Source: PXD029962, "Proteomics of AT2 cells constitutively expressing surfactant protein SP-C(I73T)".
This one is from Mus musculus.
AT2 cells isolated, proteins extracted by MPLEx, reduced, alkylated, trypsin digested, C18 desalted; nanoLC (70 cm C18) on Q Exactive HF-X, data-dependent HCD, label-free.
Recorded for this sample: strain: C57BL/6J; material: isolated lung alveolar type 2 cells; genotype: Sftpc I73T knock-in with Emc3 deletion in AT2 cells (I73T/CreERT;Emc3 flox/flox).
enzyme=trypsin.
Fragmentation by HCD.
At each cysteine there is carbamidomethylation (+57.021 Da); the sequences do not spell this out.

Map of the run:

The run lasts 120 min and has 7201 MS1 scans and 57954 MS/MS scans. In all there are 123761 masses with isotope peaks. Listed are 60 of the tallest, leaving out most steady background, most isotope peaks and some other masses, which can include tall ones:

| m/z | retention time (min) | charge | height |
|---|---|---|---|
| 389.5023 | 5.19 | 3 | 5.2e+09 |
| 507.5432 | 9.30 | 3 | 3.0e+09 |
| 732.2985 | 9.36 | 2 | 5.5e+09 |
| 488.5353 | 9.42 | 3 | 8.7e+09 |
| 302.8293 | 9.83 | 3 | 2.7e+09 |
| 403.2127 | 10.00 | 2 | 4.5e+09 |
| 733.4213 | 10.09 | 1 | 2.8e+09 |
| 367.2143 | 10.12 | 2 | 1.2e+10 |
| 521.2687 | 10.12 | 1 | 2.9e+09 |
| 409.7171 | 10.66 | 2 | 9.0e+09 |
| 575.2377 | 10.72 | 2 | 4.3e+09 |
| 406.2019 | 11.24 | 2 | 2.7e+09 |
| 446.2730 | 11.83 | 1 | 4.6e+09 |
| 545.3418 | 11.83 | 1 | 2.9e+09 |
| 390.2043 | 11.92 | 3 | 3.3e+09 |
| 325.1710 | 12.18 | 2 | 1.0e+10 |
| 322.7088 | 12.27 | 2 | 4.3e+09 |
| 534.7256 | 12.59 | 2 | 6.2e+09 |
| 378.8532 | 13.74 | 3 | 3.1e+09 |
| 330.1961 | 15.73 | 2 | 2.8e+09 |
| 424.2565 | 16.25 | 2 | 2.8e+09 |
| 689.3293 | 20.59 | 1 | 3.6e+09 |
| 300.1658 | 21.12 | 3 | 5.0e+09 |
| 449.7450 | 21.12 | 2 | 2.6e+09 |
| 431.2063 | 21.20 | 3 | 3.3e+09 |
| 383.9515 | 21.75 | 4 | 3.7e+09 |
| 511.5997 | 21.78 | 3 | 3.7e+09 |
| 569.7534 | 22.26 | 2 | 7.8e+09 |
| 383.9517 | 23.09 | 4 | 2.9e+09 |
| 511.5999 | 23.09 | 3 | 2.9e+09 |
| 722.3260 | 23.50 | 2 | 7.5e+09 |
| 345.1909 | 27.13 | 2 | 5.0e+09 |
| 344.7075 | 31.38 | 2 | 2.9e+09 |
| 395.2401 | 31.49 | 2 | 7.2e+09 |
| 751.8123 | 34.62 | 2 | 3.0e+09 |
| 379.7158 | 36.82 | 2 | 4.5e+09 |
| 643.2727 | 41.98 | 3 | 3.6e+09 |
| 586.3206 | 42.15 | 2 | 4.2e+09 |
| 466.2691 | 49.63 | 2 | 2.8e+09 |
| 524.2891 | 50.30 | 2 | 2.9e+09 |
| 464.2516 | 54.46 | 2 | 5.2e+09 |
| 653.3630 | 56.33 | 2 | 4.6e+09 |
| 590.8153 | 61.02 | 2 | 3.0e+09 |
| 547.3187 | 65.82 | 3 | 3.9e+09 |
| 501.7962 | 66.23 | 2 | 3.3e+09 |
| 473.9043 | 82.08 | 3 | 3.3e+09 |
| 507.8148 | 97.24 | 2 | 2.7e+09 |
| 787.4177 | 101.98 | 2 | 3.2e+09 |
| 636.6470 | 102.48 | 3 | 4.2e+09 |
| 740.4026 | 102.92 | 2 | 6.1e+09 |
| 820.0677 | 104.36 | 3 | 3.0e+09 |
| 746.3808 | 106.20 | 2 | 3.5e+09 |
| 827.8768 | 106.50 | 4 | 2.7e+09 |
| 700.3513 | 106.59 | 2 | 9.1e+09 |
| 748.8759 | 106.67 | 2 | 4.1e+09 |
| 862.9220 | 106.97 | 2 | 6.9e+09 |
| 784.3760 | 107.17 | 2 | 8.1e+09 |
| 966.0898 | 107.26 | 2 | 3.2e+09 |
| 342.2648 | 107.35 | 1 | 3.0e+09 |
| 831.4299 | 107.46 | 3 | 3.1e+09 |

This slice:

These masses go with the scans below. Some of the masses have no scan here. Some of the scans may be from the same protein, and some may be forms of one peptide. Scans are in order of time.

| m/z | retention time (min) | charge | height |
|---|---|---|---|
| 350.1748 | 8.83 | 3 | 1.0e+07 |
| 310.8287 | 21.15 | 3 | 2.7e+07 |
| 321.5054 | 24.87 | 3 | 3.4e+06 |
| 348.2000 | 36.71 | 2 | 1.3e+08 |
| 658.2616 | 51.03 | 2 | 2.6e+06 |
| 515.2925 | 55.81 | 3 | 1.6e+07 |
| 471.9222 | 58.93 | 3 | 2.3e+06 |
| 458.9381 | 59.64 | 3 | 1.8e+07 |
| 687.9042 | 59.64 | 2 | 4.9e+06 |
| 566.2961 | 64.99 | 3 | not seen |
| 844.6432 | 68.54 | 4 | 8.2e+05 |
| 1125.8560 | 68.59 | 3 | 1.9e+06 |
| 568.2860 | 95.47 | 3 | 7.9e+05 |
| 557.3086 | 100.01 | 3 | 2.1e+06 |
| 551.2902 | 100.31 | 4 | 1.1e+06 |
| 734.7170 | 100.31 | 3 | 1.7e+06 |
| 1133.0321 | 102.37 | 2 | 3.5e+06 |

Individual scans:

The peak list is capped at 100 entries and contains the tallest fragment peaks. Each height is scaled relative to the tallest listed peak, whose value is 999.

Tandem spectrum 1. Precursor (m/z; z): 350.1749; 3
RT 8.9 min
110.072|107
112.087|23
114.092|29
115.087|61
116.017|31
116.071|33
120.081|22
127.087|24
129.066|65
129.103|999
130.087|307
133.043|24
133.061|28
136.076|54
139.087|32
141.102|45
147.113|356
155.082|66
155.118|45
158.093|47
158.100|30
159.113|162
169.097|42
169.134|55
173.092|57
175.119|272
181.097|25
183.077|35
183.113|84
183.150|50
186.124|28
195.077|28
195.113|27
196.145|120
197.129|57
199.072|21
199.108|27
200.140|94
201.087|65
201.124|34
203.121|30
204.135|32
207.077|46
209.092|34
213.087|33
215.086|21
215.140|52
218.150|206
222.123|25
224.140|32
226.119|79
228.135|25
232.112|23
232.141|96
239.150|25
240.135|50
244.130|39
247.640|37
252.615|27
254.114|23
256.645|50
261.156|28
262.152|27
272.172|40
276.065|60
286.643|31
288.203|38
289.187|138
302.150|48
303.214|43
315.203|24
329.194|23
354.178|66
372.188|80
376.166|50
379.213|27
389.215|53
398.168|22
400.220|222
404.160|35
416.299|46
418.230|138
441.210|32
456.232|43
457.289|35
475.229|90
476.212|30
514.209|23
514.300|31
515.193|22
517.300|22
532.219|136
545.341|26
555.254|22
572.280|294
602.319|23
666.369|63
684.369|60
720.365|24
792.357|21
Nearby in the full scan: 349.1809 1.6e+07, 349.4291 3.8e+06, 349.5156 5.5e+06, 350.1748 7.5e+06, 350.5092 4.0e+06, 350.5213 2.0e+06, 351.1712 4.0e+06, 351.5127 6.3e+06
Top candidate: GAKDCVEAAK [firm]
Fragment assignments: y1 at 147.113, y2 at 218.150, y3 at 289.187, y4 at 418.230, y5 at 517.300, y7 at 792.357, b2 at 129.066, b4 at 372.188, b5 at 532.219, y1-H2O at 129.103, y1-NH3 at 130.087, y2-H2O at 200.140, y2-NH3 at 201.124, y4-H2O at 400.220, b3-H2O at 239.150, b3-NH3 at 240.135, b4-H2O at 354.178, b5-H2O at 514.209, b5-NH3 at 515.193, internal KDC at 404.160, Imm-C(cam) at 133.043

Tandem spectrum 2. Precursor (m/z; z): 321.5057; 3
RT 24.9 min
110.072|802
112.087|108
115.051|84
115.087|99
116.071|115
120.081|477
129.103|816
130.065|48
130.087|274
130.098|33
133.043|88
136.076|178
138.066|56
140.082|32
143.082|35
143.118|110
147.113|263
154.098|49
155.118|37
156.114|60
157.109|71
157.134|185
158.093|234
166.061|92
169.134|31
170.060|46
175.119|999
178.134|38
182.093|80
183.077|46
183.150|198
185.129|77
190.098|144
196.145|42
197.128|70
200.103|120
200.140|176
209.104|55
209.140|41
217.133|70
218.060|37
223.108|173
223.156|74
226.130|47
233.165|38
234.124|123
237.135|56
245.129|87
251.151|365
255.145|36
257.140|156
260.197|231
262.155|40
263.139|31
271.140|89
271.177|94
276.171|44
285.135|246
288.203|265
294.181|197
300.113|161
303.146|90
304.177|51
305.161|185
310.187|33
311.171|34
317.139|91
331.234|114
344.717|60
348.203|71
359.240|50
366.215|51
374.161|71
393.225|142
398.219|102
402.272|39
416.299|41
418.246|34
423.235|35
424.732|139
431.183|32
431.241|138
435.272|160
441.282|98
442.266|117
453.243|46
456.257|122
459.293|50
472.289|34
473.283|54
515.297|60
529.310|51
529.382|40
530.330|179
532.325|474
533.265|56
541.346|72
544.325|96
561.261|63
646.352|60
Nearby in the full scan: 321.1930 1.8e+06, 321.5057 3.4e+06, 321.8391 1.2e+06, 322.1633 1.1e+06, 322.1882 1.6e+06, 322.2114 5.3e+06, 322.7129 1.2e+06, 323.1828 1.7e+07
Top candidate: GGCRPFLR [firm]
Fragment assignments: y1 at 175.119, y2 at 288.203, y3 at 435.272, y4 at 532.325, y5^2 at 344.717, y6^2 at 424.732, y7^2 at 453.243, b2 at 115.051, b4 at 431.183, y1-H2O at 157.109, y1-NH3 at 158.093, y2-NH3 at 271.177, y3-NH3 at 418.246, y4-NH3 at 515.297, internal GCR at 374.161, internal CRPF at 561.261, Imm-R-NH3 at 112.087, Imm-F at 120.081, Imm-C(cam) at 133.043

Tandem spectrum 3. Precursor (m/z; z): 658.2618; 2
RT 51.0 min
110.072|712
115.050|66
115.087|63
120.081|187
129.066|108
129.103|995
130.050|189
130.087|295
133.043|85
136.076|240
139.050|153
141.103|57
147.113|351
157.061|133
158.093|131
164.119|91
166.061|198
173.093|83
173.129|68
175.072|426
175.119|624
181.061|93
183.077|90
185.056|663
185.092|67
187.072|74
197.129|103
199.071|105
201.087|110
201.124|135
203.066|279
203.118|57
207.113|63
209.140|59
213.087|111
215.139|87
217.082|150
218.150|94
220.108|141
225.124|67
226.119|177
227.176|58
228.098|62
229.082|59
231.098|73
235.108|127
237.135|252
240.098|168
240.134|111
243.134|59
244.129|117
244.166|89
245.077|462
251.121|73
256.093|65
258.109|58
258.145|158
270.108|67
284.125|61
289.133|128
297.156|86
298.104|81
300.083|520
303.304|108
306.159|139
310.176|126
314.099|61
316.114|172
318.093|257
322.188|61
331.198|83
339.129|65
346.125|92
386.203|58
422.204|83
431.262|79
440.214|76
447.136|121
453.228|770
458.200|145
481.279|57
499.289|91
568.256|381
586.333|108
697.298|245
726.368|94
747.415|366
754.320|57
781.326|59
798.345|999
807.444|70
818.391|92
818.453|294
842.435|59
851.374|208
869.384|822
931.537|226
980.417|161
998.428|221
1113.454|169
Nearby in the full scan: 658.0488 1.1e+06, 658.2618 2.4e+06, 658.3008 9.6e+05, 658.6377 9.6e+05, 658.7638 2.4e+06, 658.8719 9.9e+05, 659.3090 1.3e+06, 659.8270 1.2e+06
Top candidate: DSDEATEDFMR [firm]
Fragment assignments: y1 at 175.119, y2 at 306.159, y3 at 453.228, y4 at 568.256, y5 at 697.298, y6 at 798.345, y7 at 869.384, y8 at 998.428, y9 at 1113.454, b2 at 203.066, b3 at 318.093, b4 at 447.136, y1-NH3 at 158.093, y2-NH3 at 289.133, y6-NH3 at 781.326, y7-H2O at 851.374, y8-H2O at 980.417, b2-H2O at 185.056, b3-H2O at 300.083, a2 at 175.072, internal AT at 173.093, internal EA-H2O at 183.077, internal EA at 201.087, internal TE-H2O at 213.087, internal DE-CO at 217.082, internal TE at 231.098, internal DE at 245.077, internal DEA-H2O at 298.104, internal DEA at 316.114, internal TED at 346.125, Imm-F at 120.081

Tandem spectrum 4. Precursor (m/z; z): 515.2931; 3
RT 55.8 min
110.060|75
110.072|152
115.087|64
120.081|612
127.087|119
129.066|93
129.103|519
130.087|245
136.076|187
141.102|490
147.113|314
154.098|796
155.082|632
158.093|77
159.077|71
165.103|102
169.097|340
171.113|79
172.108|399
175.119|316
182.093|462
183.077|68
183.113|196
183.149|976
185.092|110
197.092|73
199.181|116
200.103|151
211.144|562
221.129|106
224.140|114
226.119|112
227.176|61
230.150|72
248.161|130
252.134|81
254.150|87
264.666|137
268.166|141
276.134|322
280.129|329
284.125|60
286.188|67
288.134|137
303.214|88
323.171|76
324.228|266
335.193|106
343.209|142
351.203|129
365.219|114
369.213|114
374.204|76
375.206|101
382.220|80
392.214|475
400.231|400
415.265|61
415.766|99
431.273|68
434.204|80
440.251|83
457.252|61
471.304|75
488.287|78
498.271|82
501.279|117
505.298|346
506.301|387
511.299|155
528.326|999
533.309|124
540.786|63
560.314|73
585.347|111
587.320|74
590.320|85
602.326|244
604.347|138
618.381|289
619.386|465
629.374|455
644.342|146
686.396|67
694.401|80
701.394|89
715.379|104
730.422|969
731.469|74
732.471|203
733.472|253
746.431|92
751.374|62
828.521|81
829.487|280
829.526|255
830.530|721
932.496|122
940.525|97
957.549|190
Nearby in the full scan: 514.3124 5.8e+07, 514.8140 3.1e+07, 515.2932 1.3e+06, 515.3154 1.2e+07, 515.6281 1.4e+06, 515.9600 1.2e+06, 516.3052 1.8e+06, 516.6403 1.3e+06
Top candidate: APLGTFQVTTPQRK [firm]
Fragment assignments: y1 at 147.113, y2 at 303.214, y3 at 431.273, y4 at 528.326, y4^2 at 264.666, y5 at 629.374, y6 at 730.422, y7 at 829.487, y8 at 957.549, b2 at 169.097, b5 at 440.251, b6 at 587.320, b7 at 715.379, y1-H2O at 129.103, y1-NH3 at 130.087, y2-NH3 at 286.188, y4-NH3 at 511.299, y8-NH3 at 940.525, a2 at 141.102, internal PLG at 268.166, internal PLGT at 369.213, internal FQV at 375.206, internal PQR at 382.220, internal GTFQ at 434.204, internal PLGTFQ at 644.342, Imm-F at 120.081

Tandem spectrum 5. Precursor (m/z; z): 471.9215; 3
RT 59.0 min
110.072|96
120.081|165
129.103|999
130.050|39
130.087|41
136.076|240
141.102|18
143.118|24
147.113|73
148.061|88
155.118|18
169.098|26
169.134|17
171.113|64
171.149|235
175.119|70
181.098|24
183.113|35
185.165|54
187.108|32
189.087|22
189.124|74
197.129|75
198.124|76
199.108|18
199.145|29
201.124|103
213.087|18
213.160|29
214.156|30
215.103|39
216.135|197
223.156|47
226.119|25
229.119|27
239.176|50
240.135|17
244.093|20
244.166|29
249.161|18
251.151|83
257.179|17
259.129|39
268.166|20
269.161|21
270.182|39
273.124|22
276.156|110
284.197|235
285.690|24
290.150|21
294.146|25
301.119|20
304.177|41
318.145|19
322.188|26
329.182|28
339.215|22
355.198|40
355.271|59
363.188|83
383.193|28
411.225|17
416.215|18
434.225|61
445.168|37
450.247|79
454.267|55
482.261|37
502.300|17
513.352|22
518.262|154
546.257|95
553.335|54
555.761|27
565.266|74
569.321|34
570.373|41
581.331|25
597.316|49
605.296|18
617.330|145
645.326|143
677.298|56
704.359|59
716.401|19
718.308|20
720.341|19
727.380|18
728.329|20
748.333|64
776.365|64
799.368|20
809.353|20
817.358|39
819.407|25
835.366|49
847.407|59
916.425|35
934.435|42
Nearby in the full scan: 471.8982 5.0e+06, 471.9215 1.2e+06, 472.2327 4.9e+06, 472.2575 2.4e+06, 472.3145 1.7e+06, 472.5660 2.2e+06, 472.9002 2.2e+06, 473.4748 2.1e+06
Top candidate: HLAQFISDQNIK [firm]
Fragment assignments: y1 at 147.113, y4 at 502.300, y5 at 617.330, y6 at 704.359, b2 at 251.151, b3 at 322.188, b4 at 450.247, b5 at 597.316, y1-H2O at 129.103, y1-NH3 at 130.087, b3-H2O at 304.177, a2 at 223.156, a5 at 569.321, Imm-H at 110.072, Imm-F at 120.081

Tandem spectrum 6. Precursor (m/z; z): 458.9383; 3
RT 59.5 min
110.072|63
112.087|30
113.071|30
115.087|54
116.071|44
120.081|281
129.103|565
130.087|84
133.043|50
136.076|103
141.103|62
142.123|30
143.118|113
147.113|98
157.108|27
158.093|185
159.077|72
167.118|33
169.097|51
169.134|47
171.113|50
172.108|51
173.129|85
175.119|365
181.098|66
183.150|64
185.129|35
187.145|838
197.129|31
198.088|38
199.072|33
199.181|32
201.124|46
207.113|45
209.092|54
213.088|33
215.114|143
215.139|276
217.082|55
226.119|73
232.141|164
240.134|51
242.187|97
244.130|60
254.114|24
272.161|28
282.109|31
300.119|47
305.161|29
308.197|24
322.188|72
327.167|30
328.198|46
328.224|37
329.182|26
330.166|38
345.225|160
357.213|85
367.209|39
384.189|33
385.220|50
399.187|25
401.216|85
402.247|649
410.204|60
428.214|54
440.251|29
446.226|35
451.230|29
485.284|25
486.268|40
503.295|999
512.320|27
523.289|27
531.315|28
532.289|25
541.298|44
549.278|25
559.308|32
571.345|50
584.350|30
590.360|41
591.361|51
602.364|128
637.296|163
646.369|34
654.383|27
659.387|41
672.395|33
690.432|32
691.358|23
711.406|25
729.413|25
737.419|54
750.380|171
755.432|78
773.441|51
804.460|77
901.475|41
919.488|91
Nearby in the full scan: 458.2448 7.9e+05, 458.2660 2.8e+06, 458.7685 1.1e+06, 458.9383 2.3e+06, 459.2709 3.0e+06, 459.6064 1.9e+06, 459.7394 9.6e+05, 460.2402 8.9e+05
Top candidate: TLLKDTTVTGLGR [firm]
Fragment assignments: y1 at 175.119, y2 at 232.141, y3 at 345.225, y4 at 402.247, y5 at 503.295, y6 at 602.364, y8 at 804.460, y9 at 919.488, b2 at 215.139, b3 at 328.224, b5 at 571.345, b6 at 672.395, b7 at 773.441, y1-H2O at 157.108, y1-NH3 at 158.093, y2-NH3 at 215.114, y3-NH3 at 328.198, y4-NH3 at 385.220, y5-H2O at 485.284, y5-NH3 at 486.268, y6-H2O at 584.350, y9-H2O at 901.475, b2-H2O at 197.129, b6-H2O at 654.383, b7-H2O at 755.432, a2 at 187.145, internal GL-CO at 143.118, internal TG at 159.077, internal GL at 171.113, internal TV-CO at 173.129, internal DT-H2O at 199.072, internal TV at 201.124, internal DT at 217.082, internal LK at 242.187, internal KD at 244.130, internal TGL at 272.161, internal TGLG at 329.182, internal LKD at 357.213, internal KDTT at 446.226, Imm-R-NH3 at 112.087

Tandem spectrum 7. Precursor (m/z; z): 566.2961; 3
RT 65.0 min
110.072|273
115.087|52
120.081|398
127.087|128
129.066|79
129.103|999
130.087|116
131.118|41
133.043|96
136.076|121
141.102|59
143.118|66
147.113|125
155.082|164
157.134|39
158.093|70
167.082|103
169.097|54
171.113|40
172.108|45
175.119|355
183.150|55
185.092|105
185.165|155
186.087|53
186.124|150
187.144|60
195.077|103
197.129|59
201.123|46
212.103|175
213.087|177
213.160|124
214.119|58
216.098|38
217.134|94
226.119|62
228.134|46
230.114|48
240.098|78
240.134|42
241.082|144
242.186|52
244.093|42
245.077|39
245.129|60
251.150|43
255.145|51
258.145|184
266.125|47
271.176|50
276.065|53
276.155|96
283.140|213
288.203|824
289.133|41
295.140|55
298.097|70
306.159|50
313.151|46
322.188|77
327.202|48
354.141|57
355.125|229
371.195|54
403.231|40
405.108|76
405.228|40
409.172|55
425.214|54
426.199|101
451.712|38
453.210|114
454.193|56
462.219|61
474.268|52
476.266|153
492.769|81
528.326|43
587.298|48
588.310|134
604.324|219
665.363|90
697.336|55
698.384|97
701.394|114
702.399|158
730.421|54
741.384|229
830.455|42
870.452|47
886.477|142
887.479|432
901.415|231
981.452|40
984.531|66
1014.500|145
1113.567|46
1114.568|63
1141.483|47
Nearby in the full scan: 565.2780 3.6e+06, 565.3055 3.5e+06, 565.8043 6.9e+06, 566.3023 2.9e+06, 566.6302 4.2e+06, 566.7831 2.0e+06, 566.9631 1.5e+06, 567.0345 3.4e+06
Top candidate: QENVLVICHQAVMR [firm]
Fragment assignments: y1 at 175.119, y2 at 306.159, y3 at 405.228, y4 at 476.266, y5 at 604.324, y6 at 741.384, y6^2 at 371.195, y7 at 901.415, y8 at 1014.500, y9 at 1113.567, y1-NH3 at 158.093, y2-NH3 at 289.133, y5-NH3 at 587.298, b2-H2O at 240.098, b2-NH3 at 241.082, b3-H2O at 354.141, b3-NH3 at 355.125, b4-H2O at 453.210, b4-NH3 at 454.193, b6-H2O at 665.363, a2 at 230.114, internal NVL at 327.202, Imm-H at 110.072, Imm-C(cam) at 133.043, y9 isotope at 1114.568

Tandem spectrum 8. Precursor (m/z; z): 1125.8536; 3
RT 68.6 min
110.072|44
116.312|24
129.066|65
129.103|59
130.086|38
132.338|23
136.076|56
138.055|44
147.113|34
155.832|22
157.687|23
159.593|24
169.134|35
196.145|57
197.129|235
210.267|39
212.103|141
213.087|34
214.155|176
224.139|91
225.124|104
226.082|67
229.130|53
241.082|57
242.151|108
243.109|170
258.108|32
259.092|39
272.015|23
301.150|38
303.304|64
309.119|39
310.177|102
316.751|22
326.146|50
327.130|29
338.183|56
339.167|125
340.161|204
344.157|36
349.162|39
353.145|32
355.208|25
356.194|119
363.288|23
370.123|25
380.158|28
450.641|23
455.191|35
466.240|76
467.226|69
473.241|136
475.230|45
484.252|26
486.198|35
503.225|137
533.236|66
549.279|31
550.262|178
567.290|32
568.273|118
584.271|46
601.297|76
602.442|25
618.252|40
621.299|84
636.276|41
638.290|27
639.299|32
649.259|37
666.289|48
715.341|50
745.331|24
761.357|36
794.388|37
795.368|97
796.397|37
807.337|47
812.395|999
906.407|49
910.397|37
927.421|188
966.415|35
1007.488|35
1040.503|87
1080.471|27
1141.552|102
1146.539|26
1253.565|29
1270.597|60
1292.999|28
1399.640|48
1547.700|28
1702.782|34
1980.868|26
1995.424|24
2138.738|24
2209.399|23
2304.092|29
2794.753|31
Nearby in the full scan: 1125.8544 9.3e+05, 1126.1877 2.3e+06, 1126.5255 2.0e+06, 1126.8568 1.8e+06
Top candidate: QLNQTASAPNHTADNGVGAEEETLDPNQYYK [good]
Fragment assignments: y1 at 147.113, y2 at 310.177, y3 at 473.241, y4 at 601.297, y4^2 at 301.150, y5 at 715.341, y6 at 812.395, y7 at 927.421, y8 at 1040.503, y9 at 1141.552, y10 at 1270.597, y11 at 1399.640, b2 at 242.151, b3 at 356.194, b4 at 484.252, y1-H2O at 129.103, y1-NH3 at 130.086, y4-NH3 at 584.271, y6-NH3 at 795.368, y7-NH3 at 910.397, y10-NH3 at 1253.565, b2-H2O at 224.139, b2-NH3 at 225.124, b3-H2O at 338.183, b3-NH3 at 339.167, b4-H2O at 466.240, b4-NH3 at 467.226, b5-H2O at 567.290, b5-NH3 at 568.273, b8-H2O at 796.397, b10-H2O at 1007.488, b17-NH3 at 1702.782, a2 at 214.155, internal GA at 129.066, internal PN at 212.103, internal DP at 213.087, internal EE-H2O at 241.082, internal NQ at 243.109, internal GAE at 258.108, internal EE at 259.092, internal NQT-H2O at 326.146, internal DPN at 327.130, internal PNQ at 340.161, internal NQT at 344.157, internal PNH at 349.162, internal QYY at 455.191, internal PNQY at 503.225, internal PNHTAD at 636.276, internal PNQYY at 666.289, Imm-H at 110.072, Imm-Y at 136.076

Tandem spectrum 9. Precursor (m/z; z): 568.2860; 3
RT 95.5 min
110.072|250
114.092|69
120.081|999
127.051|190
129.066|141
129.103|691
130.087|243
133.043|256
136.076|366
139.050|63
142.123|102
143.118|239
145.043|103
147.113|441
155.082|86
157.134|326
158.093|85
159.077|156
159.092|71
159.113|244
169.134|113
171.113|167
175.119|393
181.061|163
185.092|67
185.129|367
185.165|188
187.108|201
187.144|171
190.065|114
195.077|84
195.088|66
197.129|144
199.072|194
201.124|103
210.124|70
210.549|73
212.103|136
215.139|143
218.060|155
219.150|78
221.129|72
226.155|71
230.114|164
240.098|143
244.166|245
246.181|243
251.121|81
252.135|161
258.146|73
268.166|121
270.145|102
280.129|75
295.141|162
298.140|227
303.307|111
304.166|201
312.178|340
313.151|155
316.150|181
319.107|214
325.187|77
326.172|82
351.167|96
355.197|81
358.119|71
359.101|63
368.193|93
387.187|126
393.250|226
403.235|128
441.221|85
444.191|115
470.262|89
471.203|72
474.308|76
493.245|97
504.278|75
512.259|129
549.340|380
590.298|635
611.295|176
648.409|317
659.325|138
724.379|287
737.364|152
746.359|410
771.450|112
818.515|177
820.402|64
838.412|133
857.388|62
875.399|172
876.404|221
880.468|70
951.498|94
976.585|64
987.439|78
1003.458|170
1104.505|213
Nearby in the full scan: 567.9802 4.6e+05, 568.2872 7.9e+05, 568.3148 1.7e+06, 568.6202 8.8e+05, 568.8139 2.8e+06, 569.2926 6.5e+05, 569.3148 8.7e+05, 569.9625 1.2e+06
Top candidate: [Acetyl]-SSVAVLTQESFAEHR [firm]
Fragment assignments: y1 at 175.119, y2 at 312.178, y3 at 441.221, y4 at 512.259, y5 at 659.325, y6 at 746.359, y7 at 875.399, y8 at 1003.458, y9 at 1104.505, b3 at 316.150, b4 at 387.187, y1-NH3 at 158.093, y7-H2O at 857.388, b2-H2O at 199.072, b3-H2O at 298.140, internal SVA at 258.146, Imm-H at 110.072, Imm-F at 120.081

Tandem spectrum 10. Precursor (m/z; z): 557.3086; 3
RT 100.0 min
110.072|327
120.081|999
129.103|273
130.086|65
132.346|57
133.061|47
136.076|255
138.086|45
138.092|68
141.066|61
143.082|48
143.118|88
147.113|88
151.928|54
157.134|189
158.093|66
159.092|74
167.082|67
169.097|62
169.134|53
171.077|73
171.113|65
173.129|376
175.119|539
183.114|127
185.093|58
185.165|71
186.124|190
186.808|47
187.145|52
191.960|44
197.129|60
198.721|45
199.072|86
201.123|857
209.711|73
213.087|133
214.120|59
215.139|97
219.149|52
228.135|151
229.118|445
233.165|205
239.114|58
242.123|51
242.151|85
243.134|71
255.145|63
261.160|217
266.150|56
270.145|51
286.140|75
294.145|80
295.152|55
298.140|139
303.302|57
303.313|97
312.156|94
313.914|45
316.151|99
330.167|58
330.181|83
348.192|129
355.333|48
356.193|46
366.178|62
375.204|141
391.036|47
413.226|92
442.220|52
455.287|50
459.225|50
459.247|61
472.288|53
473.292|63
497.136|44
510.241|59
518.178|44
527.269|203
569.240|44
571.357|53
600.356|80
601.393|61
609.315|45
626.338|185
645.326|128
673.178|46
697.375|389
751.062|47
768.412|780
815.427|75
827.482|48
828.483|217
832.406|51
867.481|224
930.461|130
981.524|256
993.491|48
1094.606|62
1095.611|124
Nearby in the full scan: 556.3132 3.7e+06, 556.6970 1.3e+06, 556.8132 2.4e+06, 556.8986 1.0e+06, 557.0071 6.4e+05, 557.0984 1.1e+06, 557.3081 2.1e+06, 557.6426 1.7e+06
Top candidate: VESIFLNVAAVNTHR [firm]
Fragment assignments: y1 at 175.119, y3 at 413.226, y4 at 527.269, y5 at 626.338, y6 at 697.375, y7 at 768.412, y8 at 867.481, y9 at 981.524, y10 at 1094.606, b2 at 229.118, b3 at 316.151, y1-NH3 at 158.093, y2-NH3 at 295.152, y4-NH3 at 510.241, y5-NH3 at 609.315, b3-H2O at 298.140, a2 at 201.123, internal AA at 143.082, internal VA-CO at 143.118, internal VA at 171.113, internal NV-CO at 186.124, internal NV at 214.120, internal LN at 228.135, internal IF-CO at 233.165, internal TH at 239.114, internal VAA at 242.151, internal IF at 261.160, internal ESI-H2O at 312.156, internal ESI at 330.167, internal SIF-H2O at 330.181, internal SIF at 348.192, internal NVAA at 356.193, internal FLN at 375.204, Imm-H at 110.072, Imm-F at 120.081

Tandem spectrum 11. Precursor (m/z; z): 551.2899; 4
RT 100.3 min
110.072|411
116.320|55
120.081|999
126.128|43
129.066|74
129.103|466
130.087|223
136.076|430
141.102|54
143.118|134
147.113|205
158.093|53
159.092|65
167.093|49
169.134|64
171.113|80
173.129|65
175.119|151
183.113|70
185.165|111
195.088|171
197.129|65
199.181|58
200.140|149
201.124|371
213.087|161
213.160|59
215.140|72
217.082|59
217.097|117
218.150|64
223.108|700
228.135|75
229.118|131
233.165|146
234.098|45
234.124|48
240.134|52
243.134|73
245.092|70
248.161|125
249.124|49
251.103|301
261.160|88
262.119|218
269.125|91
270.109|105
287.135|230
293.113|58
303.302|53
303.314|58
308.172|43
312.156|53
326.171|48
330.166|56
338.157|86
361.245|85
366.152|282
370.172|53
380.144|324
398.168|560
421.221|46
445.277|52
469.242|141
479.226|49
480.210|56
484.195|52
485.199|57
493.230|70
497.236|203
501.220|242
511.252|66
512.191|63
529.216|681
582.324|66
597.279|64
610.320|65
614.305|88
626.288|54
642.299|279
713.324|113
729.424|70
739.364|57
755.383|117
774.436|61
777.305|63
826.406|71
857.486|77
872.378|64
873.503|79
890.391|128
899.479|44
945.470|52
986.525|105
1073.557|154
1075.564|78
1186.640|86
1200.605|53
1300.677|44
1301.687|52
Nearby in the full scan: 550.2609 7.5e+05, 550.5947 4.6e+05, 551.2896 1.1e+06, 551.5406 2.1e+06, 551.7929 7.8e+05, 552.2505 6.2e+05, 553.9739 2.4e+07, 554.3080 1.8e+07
Top candidate: HGGNYLLFNLSEQRPDITK [firm]
Fragment assignments: y1 at 147.113, y2 at 248.161, y3 at 361.245, y6 at 729.424, y7 at 857.486, y8 at 986.525, y9 at 1073.557, y10 at 1186.640, y11 at 1300.677, b2 at 195.088, b4 at 366.152, b5 at 529.216, b6 at 642.299, b7 at 755.383, y1-H2O at 129.103, y1-NH3 at 130.087, b3-H2O at 234.098, b5-NH3 at 512.191, a2 at 167.093, a4 at 338.157, a5 at 501.220, a6 at 614.305, internal LSE-H2O at 312.156, internal PDI at 326.171, internal LSE at 330.166, Imm-H at 110.072, Imm-F at 120.081, Imm-Y at 136.076, y11 isotope at 1301.687

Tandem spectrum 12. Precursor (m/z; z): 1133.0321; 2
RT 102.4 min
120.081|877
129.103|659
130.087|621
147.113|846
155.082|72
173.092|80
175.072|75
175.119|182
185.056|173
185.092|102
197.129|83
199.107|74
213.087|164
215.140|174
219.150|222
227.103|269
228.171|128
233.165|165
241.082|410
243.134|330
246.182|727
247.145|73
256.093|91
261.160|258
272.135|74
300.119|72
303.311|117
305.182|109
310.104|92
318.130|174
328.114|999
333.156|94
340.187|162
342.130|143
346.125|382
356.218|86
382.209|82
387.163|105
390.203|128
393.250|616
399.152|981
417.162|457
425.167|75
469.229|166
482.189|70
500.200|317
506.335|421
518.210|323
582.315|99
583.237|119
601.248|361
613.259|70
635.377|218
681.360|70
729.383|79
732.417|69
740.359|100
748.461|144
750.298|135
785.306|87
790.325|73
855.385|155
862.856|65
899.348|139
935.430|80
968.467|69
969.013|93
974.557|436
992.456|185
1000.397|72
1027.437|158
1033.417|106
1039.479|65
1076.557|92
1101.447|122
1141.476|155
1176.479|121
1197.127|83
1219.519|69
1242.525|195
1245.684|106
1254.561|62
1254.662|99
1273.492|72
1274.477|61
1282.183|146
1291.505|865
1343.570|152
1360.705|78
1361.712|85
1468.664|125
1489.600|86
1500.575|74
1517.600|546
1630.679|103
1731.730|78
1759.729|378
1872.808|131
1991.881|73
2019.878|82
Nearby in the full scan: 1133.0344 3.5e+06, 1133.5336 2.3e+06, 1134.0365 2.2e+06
Top candidate: [Acetyl]-TDSATTNGDDRDPEIELFVK [firm]
Fragment assignments: y1 at 147.113, y2 at 246.182, y3 at 393.250, y4 at 506.335, y5 at 635.377, y6 at 748.461, y8 at 974.557, y10 at 1245.684, y11 at 1360.705, b3 at 346.125, b4 at 417.162, b5 at 518.210, b8 at 790.325, b11 at 1176.479, b12 at 1291.505, b14 at 1517.600, b15 at 1630.679, b16 at 1759.729, b17 at 1872.808, b18 at 2019.878, y1-H2O at 129.103, y1-NH3 at 130.087, y2-H2O at 228.171, b2-H2O at 241.082, b3-H2O at 328.114, b4-H2O at 399.152, b5-H2O at 500.200, b6-H2O at 601.248, b12-H2O at 1273.492, b12-NH3 at 1274.477, b14-NH3 at 1500.575, b14-H2O^2 at 750.298, a3 at 318.130, a14 at 1489.600, a16 at 1731.730, a18 at 1991.881, internal AT-H2O at 155.082, internal AT at 173.092, internal DP-CO at 185.092, internal PE-CO at 199.107, internal DP at 213.087, internal EI-CO at 215.140, internal FV-CO at 219.150, internal PE at 227.103, internal LF-CO at 233.165, internal EI at 243.134, internal FV at 247.145, internal LF at 261.160, internal DR at 272.135, internal PEI at 340.187, internal DPE at 342.130, internal IEL at 356.218, internal DDR at 387.163, internal ELF at 390.203, internal PEIE at 469.229, internal PEIEL at 582.315, internal PEIELF at 729.383, Imm-F at 120.081, y11 isotope at 1361.712

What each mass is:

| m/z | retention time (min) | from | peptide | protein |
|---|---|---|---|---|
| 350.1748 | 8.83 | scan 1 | GAKDCVEAAK | Hdlbp |
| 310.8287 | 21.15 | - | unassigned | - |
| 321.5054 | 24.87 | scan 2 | GGCRPFLR | Tns1 |
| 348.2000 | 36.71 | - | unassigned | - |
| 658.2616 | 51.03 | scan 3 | DSDEATEDFMR | Pfkfb4 |
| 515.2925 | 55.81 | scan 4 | APLGTFQVTTPQRK | Lbr |
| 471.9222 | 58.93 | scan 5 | HLAQFISDQNIK | Pfkfb4 |
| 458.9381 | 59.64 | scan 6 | TLLKDTTVTGLGR | Hadha |
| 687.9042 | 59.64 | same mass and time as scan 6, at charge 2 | TLLKDTTVTGLGR | Hadha |
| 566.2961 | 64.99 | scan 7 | QENVLVICHQAVMR | Pfkfb4 (or a close relative) |
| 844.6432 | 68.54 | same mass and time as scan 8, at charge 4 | QLNQTASAPNHTADNGVGAEEETLDPNQYYK | Kars1 |
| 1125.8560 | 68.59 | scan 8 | QLNQTASAPNHTADNGVGAEEETLDPNQYYK | Kars1 |
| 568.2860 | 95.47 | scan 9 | [Acetyl]-SSVAVLTQESFAEHR | Hdlbp |
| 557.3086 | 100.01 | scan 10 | VESIFLNVAAVNTHR | Pfkfb4 |
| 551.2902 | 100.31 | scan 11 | HGGNYLLFNLSEQRPDITK | Tns1 |
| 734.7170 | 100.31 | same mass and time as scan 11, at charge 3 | HGGNYLLFNLSEQRPDITK | Tns1 |
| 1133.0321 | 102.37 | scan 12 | [Acetyl]-TDSATTNGDDRDPEIELFVK | Clic5 |

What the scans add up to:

- Scans 1 and 9: 2 peptides of Vigilin (Hdlbp, Q8VDJ3). These scans cover residues 2-16 and 851-860 of its 1268 residues.
- Scans 2 and 11: 2 peptides of Tensin-1 (Tns1, E9Q0S6). These scans cover residues 222-240 and 372-379 of its 1888 residues.
- Scans 3, 5, 7 and 10: 4 peptides of 6-phosphofructo-2-kinase/fructose-2,6-bisphosphatase 4 (Pfkfb4, Q6DTY7). These scans cover residues 183-193, 284-295, 383-396 and 432-446 of its 469 residues. 1 of the peptides could also come from a close relative.